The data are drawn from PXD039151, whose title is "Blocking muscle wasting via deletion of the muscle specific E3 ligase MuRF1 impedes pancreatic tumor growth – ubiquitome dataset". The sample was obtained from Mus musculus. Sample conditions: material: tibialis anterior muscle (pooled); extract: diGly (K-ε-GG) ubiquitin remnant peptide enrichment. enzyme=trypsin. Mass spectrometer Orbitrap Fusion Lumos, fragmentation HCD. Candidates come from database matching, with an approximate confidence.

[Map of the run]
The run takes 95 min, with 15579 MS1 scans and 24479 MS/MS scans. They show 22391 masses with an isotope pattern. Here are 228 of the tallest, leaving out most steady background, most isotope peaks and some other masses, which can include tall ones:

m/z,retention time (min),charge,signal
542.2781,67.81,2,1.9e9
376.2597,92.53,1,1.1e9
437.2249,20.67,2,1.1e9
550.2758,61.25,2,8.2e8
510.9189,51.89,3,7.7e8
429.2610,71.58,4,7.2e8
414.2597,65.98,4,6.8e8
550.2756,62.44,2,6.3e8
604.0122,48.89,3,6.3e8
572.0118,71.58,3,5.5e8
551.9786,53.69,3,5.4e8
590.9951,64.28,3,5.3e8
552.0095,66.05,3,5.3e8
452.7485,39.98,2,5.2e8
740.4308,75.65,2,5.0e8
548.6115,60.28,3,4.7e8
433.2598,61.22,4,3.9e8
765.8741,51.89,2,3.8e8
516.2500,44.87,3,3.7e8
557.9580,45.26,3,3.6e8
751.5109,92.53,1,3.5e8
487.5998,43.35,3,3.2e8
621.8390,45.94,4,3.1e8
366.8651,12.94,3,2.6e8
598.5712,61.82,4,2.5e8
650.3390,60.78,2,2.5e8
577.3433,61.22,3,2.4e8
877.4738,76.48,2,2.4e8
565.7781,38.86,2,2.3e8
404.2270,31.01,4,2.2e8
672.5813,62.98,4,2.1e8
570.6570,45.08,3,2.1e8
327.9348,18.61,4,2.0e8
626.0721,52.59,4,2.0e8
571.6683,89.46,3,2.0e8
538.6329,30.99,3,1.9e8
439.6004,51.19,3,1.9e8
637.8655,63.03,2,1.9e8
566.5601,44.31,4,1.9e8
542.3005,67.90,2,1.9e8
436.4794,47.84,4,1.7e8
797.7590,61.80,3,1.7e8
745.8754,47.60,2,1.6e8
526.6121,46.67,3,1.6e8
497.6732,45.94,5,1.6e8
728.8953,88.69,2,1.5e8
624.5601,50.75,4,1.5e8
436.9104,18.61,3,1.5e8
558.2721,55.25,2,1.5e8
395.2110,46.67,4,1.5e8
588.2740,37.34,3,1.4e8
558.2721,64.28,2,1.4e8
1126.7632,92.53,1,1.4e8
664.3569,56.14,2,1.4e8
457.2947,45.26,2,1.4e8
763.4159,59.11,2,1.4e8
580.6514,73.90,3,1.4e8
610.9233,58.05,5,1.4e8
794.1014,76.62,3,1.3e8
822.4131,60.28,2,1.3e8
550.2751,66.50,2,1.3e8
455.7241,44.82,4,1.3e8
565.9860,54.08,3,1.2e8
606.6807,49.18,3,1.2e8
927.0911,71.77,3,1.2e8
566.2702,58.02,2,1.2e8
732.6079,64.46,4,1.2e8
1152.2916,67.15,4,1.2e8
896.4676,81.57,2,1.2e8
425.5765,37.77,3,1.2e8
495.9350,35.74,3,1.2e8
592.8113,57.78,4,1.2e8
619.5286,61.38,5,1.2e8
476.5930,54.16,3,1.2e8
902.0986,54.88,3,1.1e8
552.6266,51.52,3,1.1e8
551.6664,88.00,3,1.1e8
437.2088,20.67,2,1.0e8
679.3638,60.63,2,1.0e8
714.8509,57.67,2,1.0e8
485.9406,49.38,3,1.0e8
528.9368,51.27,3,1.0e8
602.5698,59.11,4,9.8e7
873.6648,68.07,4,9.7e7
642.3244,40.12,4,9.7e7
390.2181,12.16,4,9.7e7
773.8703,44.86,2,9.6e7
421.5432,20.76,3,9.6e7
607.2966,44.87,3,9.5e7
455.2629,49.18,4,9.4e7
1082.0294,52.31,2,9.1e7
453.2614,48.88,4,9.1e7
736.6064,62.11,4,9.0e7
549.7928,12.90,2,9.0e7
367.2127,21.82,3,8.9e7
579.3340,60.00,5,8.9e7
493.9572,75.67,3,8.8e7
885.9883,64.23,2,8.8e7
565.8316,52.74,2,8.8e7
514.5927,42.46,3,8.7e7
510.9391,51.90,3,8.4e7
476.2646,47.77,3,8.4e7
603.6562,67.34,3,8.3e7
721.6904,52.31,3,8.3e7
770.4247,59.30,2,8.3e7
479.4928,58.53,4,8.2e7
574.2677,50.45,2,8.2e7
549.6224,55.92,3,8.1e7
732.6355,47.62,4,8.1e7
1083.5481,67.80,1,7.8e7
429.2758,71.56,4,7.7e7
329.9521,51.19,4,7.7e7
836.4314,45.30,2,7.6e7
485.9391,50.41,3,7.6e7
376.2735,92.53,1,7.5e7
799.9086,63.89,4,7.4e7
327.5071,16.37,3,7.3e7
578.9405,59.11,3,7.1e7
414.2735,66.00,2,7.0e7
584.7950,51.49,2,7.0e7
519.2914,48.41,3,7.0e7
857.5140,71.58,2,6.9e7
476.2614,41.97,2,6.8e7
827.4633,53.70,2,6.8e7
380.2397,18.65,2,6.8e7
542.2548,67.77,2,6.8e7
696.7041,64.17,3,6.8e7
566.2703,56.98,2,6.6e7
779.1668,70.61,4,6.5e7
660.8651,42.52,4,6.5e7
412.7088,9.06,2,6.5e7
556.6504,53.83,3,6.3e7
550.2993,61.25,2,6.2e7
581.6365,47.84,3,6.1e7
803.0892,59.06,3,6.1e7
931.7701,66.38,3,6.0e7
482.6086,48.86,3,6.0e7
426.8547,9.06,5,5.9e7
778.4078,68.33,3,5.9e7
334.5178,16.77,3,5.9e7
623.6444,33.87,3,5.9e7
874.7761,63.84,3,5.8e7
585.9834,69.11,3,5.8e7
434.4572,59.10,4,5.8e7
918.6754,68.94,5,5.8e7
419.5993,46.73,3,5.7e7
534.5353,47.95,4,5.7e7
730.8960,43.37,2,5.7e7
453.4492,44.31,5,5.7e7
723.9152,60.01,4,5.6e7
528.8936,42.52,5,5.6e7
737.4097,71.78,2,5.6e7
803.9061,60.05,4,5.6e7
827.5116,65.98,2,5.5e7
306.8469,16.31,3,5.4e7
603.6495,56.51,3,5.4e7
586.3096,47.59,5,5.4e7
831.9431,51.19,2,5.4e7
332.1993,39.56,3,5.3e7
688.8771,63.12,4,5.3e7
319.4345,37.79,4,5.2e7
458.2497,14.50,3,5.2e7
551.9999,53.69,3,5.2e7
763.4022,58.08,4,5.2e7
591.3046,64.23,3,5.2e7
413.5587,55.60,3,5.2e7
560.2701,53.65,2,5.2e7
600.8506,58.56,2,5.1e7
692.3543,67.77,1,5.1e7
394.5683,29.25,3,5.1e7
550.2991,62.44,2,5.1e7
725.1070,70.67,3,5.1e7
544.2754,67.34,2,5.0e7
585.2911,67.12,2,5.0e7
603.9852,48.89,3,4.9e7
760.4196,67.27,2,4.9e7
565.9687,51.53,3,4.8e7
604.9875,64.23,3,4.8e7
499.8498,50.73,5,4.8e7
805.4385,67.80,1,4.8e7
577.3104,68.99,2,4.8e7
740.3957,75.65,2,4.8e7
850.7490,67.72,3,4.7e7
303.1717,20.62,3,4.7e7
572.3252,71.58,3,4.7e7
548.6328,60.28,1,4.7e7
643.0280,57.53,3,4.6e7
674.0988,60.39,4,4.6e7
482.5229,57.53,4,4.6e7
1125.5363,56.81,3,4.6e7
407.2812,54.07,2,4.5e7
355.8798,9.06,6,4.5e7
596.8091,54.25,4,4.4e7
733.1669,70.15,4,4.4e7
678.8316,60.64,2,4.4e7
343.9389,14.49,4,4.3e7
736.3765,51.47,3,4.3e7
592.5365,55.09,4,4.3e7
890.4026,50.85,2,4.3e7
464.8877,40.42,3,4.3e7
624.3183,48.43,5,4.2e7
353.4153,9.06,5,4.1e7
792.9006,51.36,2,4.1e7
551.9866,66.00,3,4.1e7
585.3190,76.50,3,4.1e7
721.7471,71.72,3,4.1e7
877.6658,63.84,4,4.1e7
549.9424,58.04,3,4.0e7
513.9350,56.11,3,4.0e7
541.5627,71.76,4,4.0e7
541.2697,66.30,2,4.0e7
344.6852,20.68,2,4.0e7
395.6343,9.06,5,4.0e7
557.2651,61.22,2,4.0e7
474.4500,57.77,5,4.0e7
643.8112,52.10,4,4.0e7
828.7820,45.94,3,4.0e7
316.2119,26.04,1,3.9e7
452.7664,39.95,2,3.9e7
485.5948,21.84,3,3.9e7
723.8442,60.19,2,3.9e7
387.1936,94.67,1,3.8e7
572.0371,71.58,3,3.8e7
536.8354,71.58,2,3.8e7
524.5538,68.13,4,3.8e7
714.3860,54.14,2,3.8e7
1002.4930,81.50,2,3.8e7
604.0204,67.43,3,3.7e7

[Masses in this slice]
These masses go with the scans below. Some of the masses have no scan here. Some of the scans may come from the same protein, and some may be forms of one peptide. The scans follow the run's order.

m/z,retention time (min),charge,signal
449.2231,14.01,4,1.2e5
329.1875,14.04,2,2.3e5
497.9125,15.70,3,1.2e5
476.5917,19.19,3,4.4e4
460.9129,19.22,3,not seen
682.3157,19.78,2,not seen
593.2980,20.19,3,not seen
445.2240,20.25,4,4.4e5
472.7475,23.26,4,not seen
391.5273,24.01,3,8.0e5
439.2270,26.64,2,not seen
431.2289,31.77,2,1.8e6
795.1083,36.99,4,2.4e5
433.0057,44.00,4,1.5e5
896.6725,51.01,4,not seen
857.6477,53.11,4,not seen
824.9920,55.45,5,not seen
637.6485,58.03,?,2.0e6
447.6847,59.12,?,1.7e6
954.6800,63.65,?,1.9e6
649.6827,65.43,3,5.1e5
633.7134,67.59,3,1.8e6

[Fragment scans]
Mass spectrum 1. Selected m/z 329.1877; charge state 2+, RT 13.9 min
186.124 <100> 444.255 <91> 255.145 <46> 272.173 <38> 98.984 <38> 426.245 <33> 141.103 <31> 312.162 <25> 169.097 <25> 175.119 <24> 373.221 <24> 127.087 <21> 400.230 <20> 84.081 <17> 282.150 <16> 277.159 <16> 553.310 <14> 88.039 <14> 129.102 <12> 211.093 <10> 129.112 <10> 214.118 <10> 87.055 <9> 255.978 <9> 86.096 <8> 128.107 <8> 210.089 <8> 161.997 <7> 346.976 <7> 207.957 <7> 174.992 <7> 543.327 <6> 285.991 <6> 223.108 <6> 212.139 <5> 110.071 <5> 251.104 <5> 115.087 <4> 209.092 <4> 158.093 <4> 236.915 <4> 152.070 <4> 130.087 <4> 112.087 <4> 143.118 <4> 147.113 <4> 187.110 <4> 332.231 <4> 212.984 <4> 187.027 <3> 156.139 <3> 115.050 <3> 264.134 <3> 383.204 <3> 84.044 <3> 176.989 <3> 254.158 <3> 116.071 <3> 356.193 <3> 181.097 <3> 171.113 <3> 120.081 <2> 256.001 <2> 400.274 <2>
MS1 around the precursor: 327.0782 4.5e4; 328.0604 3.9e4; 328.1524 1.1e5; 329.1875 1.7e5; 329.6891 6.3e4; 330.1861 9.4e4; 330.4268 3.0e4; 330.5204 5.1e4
Shortlist: unknown

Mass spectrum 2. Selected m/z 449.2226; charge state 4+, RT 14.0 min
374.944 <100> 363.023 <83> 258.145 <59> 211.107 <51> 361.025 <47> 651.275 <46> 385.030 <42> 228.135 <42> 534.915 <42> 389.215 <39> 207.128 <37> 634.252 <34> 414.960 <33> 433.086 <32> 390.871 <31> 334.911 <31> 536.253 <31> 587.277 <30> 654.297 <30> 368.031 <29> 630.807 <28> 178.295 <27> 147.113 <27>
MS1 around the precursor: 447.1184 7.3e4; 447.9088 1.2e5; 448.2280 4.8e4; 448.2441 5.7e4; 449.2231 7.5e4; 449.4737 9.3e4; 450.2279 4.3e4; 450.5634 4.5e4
Shortlist:
- VQKSSK(+114.04)ELEDM(+15.99)NQK	uncertain, 55%
- VQK(+114.04)SSKELEDM(+15.99)NQK	outside chance, 35%
Too few site-determining ions to place the modification firmly.
From: Troponin I, fast skeletal muscle (Tnni2, P13412)
Peak identities (top candidate): 147.113 is y1 | 211.107 is b2-NH3 | 228.135 is b2 | 258.145 is b6^3 | 389.215 is y3 | 536.253 is y4 | 587.277 is y5-CH4SO | 634.252 is y5-NH3 | 651.275 is y5

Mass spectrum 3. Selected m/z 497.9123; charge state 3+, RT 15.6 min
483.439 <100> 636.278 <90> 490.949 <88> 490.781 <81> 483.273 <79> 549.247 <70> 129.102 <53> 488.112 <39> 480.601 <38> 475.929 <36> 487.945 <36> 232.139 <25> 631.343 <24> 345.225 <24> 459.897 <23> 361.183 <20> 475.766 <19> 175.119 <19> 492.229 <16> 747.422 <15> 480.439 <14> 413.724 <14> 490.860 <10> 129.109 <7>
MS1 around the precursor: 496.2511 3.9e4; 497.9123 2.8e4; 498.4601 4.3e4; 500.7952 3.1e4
Shortlist:
- KNIEEK(+114.04)SGMEGR	secure, 98%
From: Troponin I, fast skeletal muscle (Tnni2, P13412)
Peak identities: 175.119 is y1 | 232.139 is y2 | 361.183 is y3 | 492.229 is y4 | 549.247 is y5 | 636.278 is y6

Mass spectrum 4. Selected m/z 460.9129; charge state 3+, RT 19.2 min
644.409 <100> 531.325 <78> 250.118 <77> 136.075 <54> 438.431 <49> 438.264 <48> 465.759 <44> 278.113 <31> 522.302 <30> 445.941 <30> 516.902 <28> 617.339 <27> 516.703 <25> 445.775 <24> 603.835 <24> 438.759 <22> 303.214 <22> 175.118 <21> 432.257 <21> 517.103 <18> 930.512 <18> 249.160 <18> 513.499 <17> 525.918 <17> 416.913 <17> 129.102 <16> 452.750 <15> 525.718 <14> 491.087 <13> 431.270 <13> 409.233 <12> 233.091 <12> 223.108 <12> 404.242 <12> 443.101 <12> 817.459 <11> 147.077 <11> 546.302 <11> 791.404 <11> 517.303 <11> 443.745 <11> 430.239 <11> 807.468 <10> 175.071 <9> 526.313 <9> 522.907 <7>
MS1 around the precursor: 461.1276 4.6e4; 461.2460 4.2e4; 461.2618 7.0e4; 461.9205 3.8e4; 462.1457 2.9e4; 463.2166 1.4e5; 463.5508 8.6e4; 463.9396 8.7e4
Shortlist:
- SSFK(+114.04)ADKEAKR	outside chance, 20%
- SSFKADKEAK(+114.04)R	outside chance, 5%
Too few site-determining ions to place the modification firmly.
From: Tripartite motif-containing protein 42 (Trim42, Q9D2H5), if the peptide is right
Peak identities (top candidate): 147.077 is a2 | 175.071 is b2 | 175.118 is y1 | 303.214 is y2 | 409.233 is y7^2 | 603.835 is y9^2 | 817.459 is y7

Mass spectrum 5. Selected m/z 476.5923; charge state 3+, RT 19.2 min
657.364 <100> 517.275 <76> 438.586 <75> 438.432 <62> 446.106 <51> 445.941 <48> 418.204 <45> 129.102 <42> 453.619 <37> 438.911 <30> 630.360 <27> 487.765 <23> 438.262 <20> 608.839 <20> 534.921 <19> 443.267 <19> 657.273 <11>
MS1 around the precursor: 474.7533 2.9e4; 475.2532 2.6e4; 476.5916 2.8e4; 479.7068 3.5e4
Shortlist:
- NPK(+114.04)TDKLVNER	probable, 85%
- NPKTDK(+114.04)LVNER	outside chance, 15%
Too few site-determining ions to place the modification firmly.
From: Sodium/potassium-transporting ATPase subunit alpha-1 (Atp1a1, Q8VDN2)
Peak identities (top candidate): 418.204 is y3 | 487.765 is y8^2 | 517.275 is y4 | 608.839 is y9^2 | 630.360 is y5 | 657.364 is y10^2

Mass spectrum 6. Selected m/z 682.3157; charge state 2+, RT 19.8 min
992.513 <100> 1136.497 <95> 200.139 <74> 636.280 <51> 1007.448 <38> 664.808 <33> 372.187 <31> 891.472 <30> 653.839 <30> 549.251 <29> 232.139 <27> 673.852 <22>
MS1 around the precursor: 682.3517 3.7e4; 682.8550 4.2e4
Relative to scan 3, this peptide measures about 128.10 Da lighter. Recurring here: that scan's y2, y5 and y6.
Shortlist:
- NIEEK(+114.04)SGMEGR	secure, 99%
From: Troponin I, fast skeletal muscle (Tnni2, P13412)
Peak identities: 200.139 is a2 | 232.139 is y2 | 372.187 is internal EK(+114.04) | 549.251 is y5 | 636.280 is y6 | 1007.448 is y8 | 1136.497 is y9

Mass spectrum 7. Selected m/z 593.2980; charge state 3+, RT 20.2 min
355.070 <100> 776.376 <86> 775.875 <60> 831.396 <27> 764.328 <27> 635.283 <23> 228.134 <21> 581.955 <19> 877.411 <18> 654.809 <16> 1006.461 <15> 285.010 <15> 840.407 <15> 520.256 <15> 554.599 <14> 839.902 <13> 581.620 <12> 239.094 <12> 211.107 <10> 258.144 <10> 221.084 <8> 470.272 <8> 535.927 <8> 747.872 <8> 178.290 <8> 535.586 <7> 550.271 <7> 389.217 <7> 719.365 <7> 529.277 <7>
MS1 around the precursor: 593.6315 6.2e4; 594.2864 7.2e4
Shortlist:
- VQK(+114.04)SSKELEDMNQK	secure, 98%
From: Troponin I, fast skeletal muscle (Tnni2, P13412)
Peak identities: 211.107 is b2-NH3 | 228.134 is b2 | 258.144 is y2-NH3 | 389.217 is y3 | 470.272 is b3 | 520.256 is y4 | 635.283 is y5 | 654.809 is y11^2 | 764.328 is y6 | 775.875 is y12^2 | 776.376 is y12^2 M+1 | 831.396 is y13-NH3^2 | 839.902 is y13^2 | 840.407 is y13^2 M+1 | 877.411 is y7 | 1006.461 is y8

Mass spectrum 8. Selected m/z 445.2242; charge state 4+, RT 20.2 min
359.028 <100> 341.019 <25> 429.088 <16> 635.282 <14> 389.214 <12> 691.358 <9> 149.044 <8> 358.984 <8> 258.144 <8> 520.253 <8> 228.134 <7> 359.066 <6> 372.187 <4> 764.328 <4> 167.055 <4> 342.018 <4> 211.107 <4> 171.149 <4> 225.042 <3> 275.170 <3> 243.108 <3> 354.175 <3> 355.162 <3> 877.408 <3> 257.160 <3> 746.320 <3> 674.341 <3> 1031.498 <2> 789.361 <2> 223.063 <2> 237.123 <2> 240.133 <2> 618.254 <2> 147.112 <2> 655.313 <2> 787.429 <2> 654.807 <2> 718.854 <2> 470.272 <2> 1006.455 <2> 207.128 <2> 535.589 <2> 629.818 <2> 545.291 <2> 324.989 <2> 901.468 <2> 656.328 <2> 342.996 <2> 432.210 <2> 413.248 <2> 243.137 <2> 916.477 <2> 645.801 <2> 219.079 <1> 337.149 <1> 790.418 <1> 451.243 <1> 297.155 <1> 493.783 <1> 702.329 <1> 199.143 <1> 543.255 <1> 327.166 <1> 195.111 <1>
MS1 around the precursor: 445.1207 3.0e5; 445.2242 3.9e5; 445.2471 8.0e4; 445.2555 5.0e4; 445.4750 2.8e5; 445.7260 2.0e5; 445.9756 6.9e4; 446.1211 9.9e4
Same neutral mass as scan 7, at another charge and at about the same time. Shared peaks include scan 7's b3, y3, y4, y5, y6, y7, y8 and y11^2.
Shortlist:
- VQK(+114.04)SSKELEDMNQK	secure, 98%
From: Troponin I, fast skeletal muscle (Tnni2, P13412)
Peak identities: 147.112 is y1 | 195.111 is y3^2 | 211.107 is b2-NH3 | 228.134 is b2 | 257.160 is y2-H2O | 258.144 is b6^3 | 275.170 is y2 | 372.187 is y3-NH3 | 389.214 is y3 | 432.210 is internal SSKE | 451.243 is b7^2 | 470.272 is b3 | 520.253 is y4 | 618.254 is y5-NH3 | 629.818 is b10^2 | 635.282 is y5 | 645.801 is y11-H2O^2 | 654.807 is y11^2 | 655.313 is y11^2 M+1 | 746.320 is y6-H2O | 764.328 is y6 | 877.408 is y7 | 901.468 is b7 | 1006.455 is y8

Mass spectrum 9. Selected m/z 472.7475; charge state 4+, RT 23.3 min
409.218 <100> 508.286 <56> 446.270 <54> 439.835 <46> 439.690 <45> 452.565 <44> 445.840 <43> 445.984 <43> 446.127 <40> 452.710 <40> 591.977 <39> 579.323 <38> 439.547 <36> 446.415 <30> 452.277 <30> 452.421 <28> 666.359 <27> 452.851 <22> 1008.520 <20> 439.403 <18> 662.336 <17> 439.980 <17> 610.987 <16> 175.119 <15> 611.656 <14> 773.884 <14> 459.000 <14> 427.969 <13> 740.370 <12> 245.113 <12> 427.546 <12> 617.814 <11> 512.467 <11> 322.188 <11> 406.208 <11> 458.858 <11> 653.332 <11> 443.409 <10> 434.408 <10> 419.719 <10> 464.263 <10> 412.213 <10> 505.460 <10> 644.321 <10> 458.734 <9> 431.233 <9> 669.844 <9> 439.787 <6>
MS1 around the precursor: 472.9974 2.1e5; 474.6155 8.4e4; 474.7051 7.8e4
Shortlist:
- K(+114.04)VAHSDKPGSTSAVSFR	favoured, 75%
- KVAHSDK(+114.04)PGSTSAVSFR	outside chance, 25%
Too few site-determining ions to place the modification firmly.
From: Vesicle-associated membrane protein-associated protein A (Vapa, Q9WV55)
Peak identities (top candidate): 175.119 is y1 | 322.188 is y2 | 409.218 is y3 | 412.213 is y16^4 | 508.286 is y4 | 579.323 is y5 | 617.814 is y12-NH3^2 | 666.359 is y6 | 669.844 is y13^2 | 740.370 is b14^2 | 773.884 is y15^2 | 1008.520 is y10

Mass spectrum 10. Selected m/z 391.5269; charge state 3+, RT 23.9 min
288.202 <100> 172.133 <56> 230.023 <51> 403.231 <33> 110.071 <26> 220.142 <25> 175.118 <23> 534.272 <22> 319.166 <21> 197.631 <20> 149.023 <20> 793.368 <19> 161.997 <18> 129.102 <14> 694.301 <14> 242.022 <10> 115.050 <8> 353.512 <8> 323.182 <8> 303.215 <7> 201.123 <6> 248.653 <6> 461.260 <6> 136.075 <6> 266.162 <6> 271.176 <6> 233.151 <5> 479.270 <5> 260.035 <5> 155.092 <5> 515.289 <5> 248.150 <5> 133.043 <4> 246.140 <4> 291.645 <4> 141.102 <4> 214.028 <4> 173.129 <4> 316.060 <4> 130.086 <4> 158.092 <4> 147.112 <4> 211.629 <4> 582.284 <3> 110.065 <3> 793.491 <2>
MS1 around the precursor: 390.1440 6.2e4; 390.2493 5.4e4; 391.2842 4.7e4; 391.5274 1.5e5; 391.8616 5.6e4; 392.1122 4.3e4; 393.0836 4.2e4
Shortlist:
- HK(+114.04)VC(+57.02)MDLR	secure, 99%
From: Troponin I, fast skeletal muscle (Tnni2, P13412)
Peak identities: 110.071 is immonium H | 133.043 is immonium C(cam) | 158.092 is y1-NH3 | 175.118 is y1 | 271.176 is y2-NH3 | 288.202 is y2 | 403.231 is y3 | 461.260 is b3-H2O | 479.270 is b3 | 534.272 is y4 | 694.301 is y5 | 793.368 is y6

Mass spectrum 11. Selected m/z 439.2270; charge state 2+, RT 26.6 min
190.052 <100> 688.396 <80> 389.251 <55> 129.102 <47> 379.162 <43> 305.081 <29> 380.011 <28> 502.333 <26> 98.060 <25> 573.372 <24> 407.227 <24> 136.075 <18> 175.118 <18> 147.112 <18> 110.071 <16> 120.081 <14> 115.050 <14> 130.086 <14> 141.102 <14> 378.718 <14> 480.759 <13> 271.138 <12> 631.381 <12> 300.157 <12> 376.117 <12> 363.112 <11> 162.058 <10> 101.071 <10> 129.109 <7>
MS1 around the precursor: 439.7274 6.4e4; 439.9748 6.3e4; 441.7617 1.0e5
Shortlist:
- (+42.01)-M(+15.99)EGLLTR	probable, 95%
From: Probable proline--tRNA ligase, mitochondrial (Pars2, Q8CFI5)
Peak identities: 162.058 is a1 | 175.118 is y1 | 190.052 is b1 | 300.157 is internal EGL | 376.117 is b3 | 389.251 is y3 | 407.227 is parent-CH4SO^2 | 502.333 is y4 | 688.396 is y6

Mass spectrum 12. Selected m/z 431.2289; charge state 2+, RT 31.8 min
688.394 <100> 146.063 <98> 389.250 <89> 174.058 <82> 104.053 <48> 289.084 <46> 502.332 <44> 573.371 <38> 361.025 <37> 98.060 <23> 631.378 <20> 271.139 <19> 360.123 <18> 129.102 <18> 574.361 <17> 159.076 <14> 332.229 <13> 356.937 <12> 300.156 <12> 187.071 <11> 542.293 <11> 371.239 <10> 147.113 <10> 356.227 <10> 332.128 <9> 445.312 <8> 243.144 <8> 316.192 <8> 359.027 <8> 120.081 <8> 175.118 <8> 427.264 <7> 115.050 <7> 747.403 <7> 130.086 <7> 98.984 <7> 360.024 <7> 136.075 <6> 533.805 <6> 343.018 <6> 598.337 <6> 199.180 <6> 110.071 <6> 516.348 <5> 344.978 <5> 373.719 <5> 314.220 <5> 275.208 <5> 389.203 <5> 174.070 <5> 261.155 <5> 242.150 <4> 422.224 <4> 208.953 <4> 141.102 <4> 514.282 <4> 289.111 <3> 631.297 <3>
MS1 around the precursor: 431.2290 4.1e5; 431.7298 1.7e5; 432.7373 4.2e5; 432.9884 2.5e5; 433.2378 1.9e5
Compared with scan 11, this peptide measures about 16.00 Da lighter. Recurring here: that scan's y1, y3, y4 and y6. Moved by the same mass: scan 11's b1 to 174.058, b3 to 360.123.
Shortlist:
- (+42.01)-MEGLLTR	favoured, 75%
From: Probable proline--tRNA ligase, mitochondrial (Pars2, Q8CFI5), if the peptide is right
Peak identities: 104.053 is immonium M | 146.063 is a1 | 159.076 is internal EG-CO | 174.058 is b1 | 175.118 is y1 | 187.071 is internal EG | 300.156 is internal EGL | 332.128 is a3 | 360.123 is b3 | 371.239 is y3-H2O | 389.250 is y3 | 422.224 is parent-H2O^2 | 502.332 is y4 | 688.394 is y6

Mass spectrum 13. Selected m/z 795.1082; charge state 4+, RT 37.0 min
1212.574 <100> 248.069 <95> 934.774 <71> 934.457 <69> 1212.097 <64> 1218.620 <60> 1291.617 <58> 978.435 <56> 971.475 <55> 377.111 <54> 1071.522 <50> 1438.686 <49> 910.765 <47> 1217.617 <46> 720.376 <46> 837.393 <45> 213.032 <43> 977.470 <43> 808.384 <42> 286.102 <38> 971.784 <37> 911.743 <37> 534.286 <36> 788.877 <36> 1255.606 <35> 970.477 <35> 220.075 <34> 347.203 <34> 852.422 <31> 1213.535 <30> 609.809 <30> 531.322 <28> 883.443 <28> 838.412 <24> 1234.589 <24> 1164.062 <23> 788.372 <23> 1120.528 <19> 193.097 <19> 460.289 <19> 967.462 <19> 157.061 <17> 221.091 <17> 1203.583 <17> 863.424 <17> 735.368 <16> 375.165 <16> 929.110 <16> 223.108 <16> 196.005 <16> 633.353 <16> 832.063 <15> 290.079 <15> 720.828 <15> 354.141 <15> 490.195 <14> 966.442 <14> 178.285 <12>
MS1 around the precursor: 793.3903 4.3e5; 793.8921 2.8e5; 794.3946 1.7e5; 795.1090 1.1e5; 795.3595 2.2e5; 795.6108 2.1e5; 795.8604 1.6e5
Shortlist:
- SC(+57.02)EAGYSPSYKEDKHFGYTSYSVSNSVK	secure, 99%
From: Cathepsin B (Ctsb, P10605)
Peak identities: 193.097 is internal GY-CO | 220.075 is a2 | 221.091 is internal GY | 248.069 is b2 | 290.079 is internal C(+57.02)E | 377.111 is b3 | 534.286 is y5 | 633.353 is y6 | 720.376 is y7 | 788.372 is y14^2 | 788.877 is y14^2 M+1 | 808.384 is y21^3 | 837.393 is y22^3 | 852.422 is y15^2 | 883.443 is y8 | 910.765 is y24^3 | 934.457 is y25^3 | 970.477 is y9 | 977.470 is y26^3 | 1071.522 is y10 | 1203.583 is y21-NH3^2 | 1212.097 is y21^2 | 1234.589 is y11 | 1255.606 is y22^2 | 1291.617 is y12 | 1438.686 is y13

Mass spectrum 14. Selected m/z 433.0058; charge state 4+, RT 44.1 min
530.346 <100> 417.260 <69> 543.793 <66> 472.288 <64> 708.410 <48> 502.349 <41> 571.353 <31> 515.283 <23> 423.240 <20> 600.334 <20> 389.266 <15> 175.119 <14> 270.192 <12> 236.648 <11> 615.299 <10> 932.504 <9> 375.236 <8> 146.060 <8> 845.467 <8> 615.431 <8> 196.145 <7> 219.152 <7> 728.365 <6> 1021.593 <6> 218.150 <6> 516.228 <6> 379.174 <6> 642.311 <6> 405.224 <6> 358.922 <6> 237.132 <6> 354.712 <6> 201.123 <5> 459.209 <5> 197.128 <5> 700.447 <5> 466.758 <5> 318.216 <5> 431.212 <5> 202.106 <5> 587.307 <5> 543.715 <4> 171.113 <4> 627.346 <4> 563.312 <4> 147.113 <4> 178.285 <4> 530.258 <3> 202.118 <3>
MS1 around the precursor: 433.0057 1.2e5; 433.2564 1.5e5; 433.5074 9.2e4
Shortlist:
- RIFILGPSHHVPLSR	secure, 99%
From: Protein MEMO1 (Memo1, Q91VH6)
Peak identities: 171.113 is internal LG | 175.119 is y1 | 197.128 is internal VP | 201.123 is internal LS | 236.648 is y4^2 | 237.132 is internal HV | 270.192 is b2 | 354.712 is y6^2 | 375.236 is y3 | 379.174 is internal GPSH | 389.266 is a3 | 417.260 is b3 | 423.240 is y7^2 | 459.209 is internal PSHH | 466.758 is y8^2 | 472.288 is y4 | 502.349 is a4 | 515.283 is y9^2 | 530.346 is b4 | 543.793 is y10^2 | 571.353 is y5 | 600.334 is y11^2 | 700.447 is b6 | 708.410 is y6 | 845.467 is y7 | 932.504 is y8 | 1021.593 is b9

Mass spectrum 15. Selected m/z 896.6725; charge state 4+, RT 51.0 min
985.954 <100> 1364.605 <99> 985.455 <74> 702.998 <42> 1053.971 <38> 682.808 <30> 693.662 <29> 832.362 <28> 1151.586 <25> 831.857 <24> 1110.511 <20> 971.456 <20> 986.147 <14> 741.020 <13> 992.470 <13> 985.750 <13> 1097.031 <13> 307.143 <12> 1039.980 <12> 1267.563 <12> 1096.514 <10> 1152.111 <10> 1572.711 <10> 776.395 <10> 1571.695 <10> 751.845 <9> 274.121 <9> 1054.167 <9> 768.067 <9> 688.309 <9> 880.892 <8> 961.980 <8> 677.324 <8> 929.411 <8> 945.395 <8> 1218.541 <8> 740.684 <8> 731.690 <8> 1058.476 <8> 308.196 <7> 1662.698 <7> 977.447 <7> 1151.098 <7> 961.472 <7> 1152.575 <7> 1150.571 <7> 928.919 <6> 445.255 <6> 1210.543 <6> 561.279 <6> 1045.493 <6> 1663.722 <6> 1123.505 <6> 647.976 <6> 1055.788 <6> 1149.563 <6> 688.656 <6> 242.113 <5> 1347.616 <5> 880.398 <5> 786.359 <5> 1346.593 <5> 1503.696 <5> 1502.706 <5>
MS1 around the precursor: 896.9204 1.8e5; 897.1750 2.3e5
Shortlist:
- RESEKENYLSEHC(+57.02)PPLHIPGSMSEVQELC(+57.02)K	secure, 99%
From: Troponin I, fast skeletal muscle (Tnni2, P13412)
Peak identities: 242.113 is internal PGS | 274.121 is internal LC(+57.02) | 307.143 is y2 | 308.196 is internal PPL | 445.255 is internal PPLH | 677.324 is y5 | 682.808 is y12^2 | 702.998 is b17^3 | 740.684 is b18^3 | 741.020 is b18^3 M+1 | 751.845 is b12^2 | 776.395 is y6 | 831.857 is b13^2 | 832.362 is b13^2 M+1 | 880.398 is b14^2 | 880.892 is b14^2 M+1 | 928.919 is b15^2 | 961.472 is y17^2 | 961.980 is y17^2 M+1 | 985.455 is b16^2 | 985.954 is b16^2 M+1 | 992.470 is y8 | 1045.493 is b17-NH3^2 | 1053.971 is b17^2 | 1110.511 is b18^2 | 1123.505 is y9 | 1149.563 is b9 | 1150.571 is b9 M+1 | 1210.543 is y10 | 1267.563 is y11 | 1346.593 is y12-H2O | 1347.616 is b11-H2O | 1364.605 is y12 | 1502.706 is b12 | 1662.698 is b13

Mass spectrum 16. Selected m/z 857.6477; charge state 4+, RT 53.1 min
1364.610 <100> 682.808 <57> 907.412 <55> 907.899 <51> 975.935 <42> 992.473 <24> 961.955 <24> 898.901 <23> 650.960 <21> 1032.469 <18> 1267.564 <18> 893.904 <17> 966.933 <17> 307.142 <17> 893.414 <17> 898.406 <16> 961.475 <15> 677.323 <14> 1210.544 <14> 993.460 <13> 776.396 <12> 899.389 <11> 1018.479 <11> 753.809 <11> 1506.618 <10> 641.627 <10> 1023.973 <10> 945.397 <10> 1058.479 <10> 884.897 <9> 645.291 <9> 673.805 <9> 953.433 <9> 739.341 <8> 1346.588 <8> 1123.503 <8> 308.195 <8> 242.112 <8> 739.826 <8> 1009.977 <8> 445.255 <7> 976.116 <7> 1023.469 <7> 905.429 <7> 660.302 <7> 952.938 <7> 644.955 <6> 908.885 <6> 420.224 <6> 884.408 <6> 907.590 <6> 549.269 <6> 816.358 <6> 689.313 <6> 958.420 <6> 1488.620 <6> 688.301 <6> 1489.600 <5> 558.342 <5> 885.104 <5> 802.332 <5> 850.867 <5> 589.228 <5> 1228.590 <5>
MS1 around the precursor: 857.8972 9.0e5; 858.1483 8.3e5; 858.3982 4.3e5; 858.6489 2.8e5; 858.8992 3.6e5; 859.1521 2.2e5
Relative to scan 15, this peptide measures about 156.10 Da lighter. The peaks in common include scan 15's y6, y8, y9, y10, y11, y12, y12^2 and y17^2. Shifted by that mass, divided by the ion's charge: scan 15's b9 to 993.460 (b8 here), b12 to 1346.588 (b11 here), b12^2 to 673.805 (b11^2 here), b13 to 1506.618 (b12 here), b13^2 to 753.809 (b12^2 here).
Shortlist:
- ESEKENYLSEHC(+57.02)PPLHIPGSMSEVQELC(+57.02)K	secure, 99%
From: Troponin I, fast skeletal muscle (Tnni2, P13412)
Peak identities: 242.112 is internal PGS | 307.142 is y2 | 308.195 is internal PPL | 420.224 is y3 | 445.255 is internal PPLH | 549.269 is y4 | 558.342 is internal PPLHI | 589.228 is internal PGSMSE | 650.960 is b16^3 | 660.302 is y5-NH3 | 673.805 is b11^2 | 677.323 is y5 | 682.808 is y12^2 | 739.341 is y13^2 | 753.809 is b12^2 | 776.396 is y6 | 802.332 is b13^2 | 850.867 is b14^2 | 898.406 is b15-H2O^2 | 898.901 is b15-NH3^2 | 905.429 is y7 | 907.412 is b15^2 | 961.475 is y17^2 | 966.933 is b16-H2O^2 | 975.935 is b16^2 | 992.473 is y8 | 993.460 is b8 | 1023.469 is b17-H2O^2 | 1023.973 is b17-NH3^2 | 1032.469 is b17^2 | 1123.503 is y9 | 1210.544 is y10 | 1267.564 is y11 | 1346.588 is b11 | 1364.610 is y12 | 1488.620 is b12-H2O | 1489.600 is b12-NH3 | 1506.618 is b12

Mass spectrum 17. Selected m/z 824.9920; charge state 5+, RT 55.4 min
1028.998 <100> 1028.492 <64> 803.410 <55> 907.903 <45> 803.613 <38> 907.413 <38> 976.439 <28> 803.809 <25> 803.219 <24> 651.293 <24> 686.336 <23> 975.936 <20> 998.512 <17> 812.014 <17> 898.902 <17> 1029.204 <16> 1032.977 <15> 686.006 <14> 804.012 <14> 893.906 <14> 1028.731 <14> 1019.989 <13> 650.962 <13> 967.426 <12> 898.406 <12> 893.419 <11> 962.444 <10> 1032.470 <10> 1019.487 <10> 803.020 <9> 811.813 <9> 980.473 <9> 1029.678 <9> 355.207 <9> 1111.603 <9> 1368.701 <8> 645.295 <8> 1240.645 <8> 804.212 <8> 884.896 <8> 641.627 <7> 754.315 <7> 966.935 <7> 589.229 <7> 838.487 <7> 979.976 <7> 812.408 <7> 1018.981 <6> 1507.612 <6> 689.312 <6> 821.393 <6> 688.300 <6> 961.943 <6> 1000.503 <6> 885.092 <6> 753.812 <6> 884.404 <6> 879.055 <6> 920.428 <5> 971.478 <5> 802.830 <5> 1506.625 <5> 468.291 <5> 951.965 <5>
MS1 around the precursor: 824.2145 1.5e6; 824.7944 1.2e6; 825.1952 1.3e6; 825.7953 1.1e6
Shortlist:
- ESEKENYLSEHC(+57.02)PPLHIPGSMSEVQELC(+57.02)K(+114.04)QLHAK as its M+2 isotope	uncertain, 55%
- ESEKEN(+0.98)YLSEHC(+57.02)PPLHIPGSMSEVQELC(+57.02)K(+114.04)QLHAK as its M+1 isotope	outside chance, 30%
A deamidated peptide is hard to tell from a heavier isotope of the unmodified one.
From: Troponin I, fast skeletal muscle (Tnni2, P13412)
Peak identities (top candidate): 355.207 is y3 | 468.291 is y4 | 589.229 is internal PGSMSE | 650.962 is b16^3 | 651.293 is b16^3 M+1 | 686.006 is y17^3 | 686.336 is y17^3 M+1 | 753.812 is b12^2 | 754.315 is b12^2 M+1 | 838.487 is y6 | 898.406 is b15-H2O^2 | 898.902 is b15-NH3^2 | 907.413 is b15^2 | 966.935 is b16-H2O^2 | 967.426 is b16-NH3^2 | 971.478 is y16-NH3^2 | 975.936 is b16^2 | 976.439 is b8-NH3 | 979.976 is y16^2 | 980.473 is y16^2 M+1 | 998.512 is y7 | 1019.487 is y17-H2O^2 | 1019.989 is y17-NH3^2 | 1028.492 is y17^2 | 1028.998 is y17^2 M+1 | 1032.470 is b17^2 | 1032.977 is b17^2 M+1 | 1111.603 is y8 | 1240.645 is y9 | 1368.701 is y10 | 1506.625 is b12

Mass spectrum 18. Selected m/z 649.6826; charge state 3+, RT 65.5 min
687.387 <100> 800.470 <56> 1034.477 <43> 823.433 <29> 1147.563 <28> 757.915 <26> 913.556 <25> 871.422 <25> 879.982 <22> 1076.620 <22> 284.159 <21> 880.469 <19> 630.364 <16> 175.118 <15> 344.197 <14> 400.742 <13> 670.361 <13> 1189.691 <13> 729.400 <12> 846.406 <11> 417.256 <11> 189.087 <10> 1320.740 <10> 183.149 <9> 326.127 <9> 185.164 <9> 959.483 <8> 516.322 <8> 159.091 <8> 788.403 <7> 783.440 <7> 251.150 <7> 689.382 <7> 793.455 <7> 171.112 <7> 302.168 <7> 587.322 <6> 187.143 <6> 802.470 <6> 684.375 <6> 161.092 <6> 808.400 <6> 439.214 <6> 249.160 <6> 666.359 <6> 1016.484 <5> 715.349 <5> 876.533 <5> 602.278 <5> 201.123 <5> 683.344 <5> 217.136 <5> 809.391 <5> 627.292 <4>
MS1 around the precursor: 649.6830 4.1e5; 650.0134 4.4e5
Shortlist:
- STLMGHMLYLLGNVNKR	secure, 99%
From: HBS1-like protein (Hbs1l, Q69ZS7)
Peak identities: 161.092 is a2 | 171.112 is internal LG | 175.118 is y1 | 189.087 is b2 | 284.159 is b3-H2O | 302.168 is b3 | 326.127 is internal MGH | 344.197 is y6^2 | 400.742 is y7^2 | 417.256 is y3 | 439.214 is internal LMGH | 516.322 is y4 | 627.292 is b6 | 630.364 is y5 | 670.361 is y6-NH3 | 687.387 is y6 | 729.400 is y12^2 | 757.915 is y13^2 | 783.440 is y7-NH3 | 800.470 is y7 | 823.433 is y14^2 | 871.422 is b8 | 879.982 is y15^2 | 913.556 is y8 | 1034.477 is b9 | 1076.620 is y9 | 1147.563 is b10 | 1189.691 is y10 | 1320.740 is y11

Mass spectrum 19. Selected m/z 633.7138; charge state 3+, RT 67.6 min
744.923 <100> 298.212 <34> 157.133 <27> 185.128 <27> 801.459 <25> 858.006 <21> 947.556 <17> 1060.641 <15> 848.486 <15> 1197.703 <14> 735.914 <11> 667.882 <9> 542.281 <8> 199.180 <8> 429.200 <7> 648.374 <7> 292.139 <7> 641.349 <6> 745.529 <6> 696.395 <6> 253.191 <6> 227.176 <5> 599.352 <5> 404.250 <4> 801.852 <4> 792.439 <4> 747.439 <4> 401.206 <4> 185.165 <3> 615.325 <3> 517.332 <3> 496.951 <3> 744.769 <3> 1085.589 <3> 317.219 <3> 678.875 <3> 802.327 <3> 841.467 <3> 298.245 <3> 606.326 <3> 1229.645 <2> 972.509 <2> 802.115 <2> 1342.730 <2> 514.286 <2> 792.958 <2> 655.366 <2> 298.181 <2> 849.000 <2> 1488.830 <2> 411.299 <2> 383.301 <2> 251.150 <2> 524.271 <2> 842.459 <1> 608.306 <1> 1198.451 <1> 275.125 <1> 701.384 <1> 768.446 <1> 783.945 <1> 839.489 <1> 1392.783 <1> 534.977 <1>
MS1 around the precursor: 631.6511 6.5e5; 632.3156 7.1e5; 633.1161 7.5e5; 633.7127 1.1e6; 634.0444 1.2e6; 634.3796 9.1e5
Shortlist:
- ALLLPGHHLVTVMLSGIK	secure, 99%
From: Staphylococcal nuclease domain-containing protein 1 (Snd1, Q78PY7)
Peak identities: 157.133 is a2 | 185.128 is b2 | 199.180 is internal LL-CO | 227.176 is internal LL | 251.150 is internal HL | 275.125 is internal HH | 292.139 is internal PGH | 298.212 is b3 | 317.219 is y3 | 383.301 is a4 | 404.250 is y4 | 411.299 is b4 | 429.200 is internal PGHH | 517.332 is y5 | 542.281 is internal PGHHL | 599.352 is y11^2 | 641.349 is internal PGHHLV | 648.374 is y6 | 667.882 is y12^2 | 696.395 is y13^2 | 735.914 is y14-H2O^2 | 744.923 is y14^2 | 747.439 is y7 | 792.958 is y15-NH3^2 | 801.459 is y15^2 | 839.489 is b8 | 848.486 is y8 | 849.000 is y16-H2O^2 | 858.006 is y16^2 | 947.556 is y9 | 1060.641 is y10 | 1197.703 is y11 | 1488.830 is y14

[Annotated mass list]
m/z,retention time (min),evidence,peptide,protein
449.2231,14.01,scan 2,VQKSSK(+114.04)ELEDM(+15.99)NQK (site uncertain),Tnni2
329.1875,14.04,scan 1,not assigned,-
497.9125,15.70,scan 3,KNIEEK(+114.04)SGMEGR,Tnni2
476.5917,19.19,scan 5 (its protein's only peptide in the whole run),NPK(+114.04)TDKLVNER (site uncertain),Atp1a1 (rests on one peptide)
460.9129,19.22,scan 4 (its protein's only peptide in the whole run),SSFK(+114.04)ADKEAKR (only a guess),"Trim42, if the peptide is right (rests on one peptide)"
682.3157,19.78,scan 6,NIEEK(+114.04)SGMEGR,Tnni2
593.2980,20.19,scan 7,VQK(+114.04)SSKELEDMNQK,Tnni2
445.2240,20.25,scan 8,VQK(+114.04)SSKELEDMNQK,Tnni2
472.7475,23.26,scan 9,K(+114.04)VAHSDKPGSTSAVSFR (site uncertain),Vapa
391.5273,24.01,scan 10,HK(+114.04)VC(+57.02)MDLR,Tnni2
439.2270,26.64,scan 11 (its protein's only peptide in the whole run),(+42.01)-M(+15.99)EGLLTR,Pars2 (rests on one peptide)
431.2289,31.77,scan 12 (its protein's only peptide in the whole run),(+42.01)-MEGLLTR (uncertain),"Pars2, if the peptide is right (rests on one peptide)"
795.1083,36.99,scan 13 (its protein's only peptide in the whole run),SC(+57.02)EAGYSPSYKEDKHFGYTSYSVSNSVK,Ctsb (rests on one peptide)
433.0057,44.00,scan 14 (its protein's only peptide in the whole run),RIFILGPSHHVPLSR,Memo1 (rests on one peptide)
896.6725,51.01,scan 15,RESEKENYLSEHC(+57.02)PPLHIPGSMSEVQELC(+57.02)K,Tnni2
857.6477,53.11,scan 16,ESEKENYLSEHC(+57.02)PPLHIPGSMSEVQELC(+57.02)K,Tnni2
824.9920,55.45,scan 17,ESEKENYLSEHC(+57.02)PPLHIPGSMSEVQELC(+57.02)K(+114.04)QLHAK as its M+2 isotope (uncertain),Tnni2
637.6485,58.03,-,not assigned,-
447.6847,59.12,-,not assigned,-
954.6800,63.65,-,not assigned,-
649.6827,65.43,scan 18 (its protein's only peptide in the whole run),STLMGHMLYLLGNVNKR,Hbs1l (rests on one peptide)
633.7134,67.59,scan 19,ALLLPGHHLVTVMLSGIK,Snd1

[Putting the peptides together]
- Scans 2, 3, 6, 7, 8, 10, 15, 16 and 17: 7 peptides of Troponin I, fast skeletal muscle (Tnni2, P13412). These scans cover residues 37-71, 86-99, 131-138 and 163-174 of its 182 residues.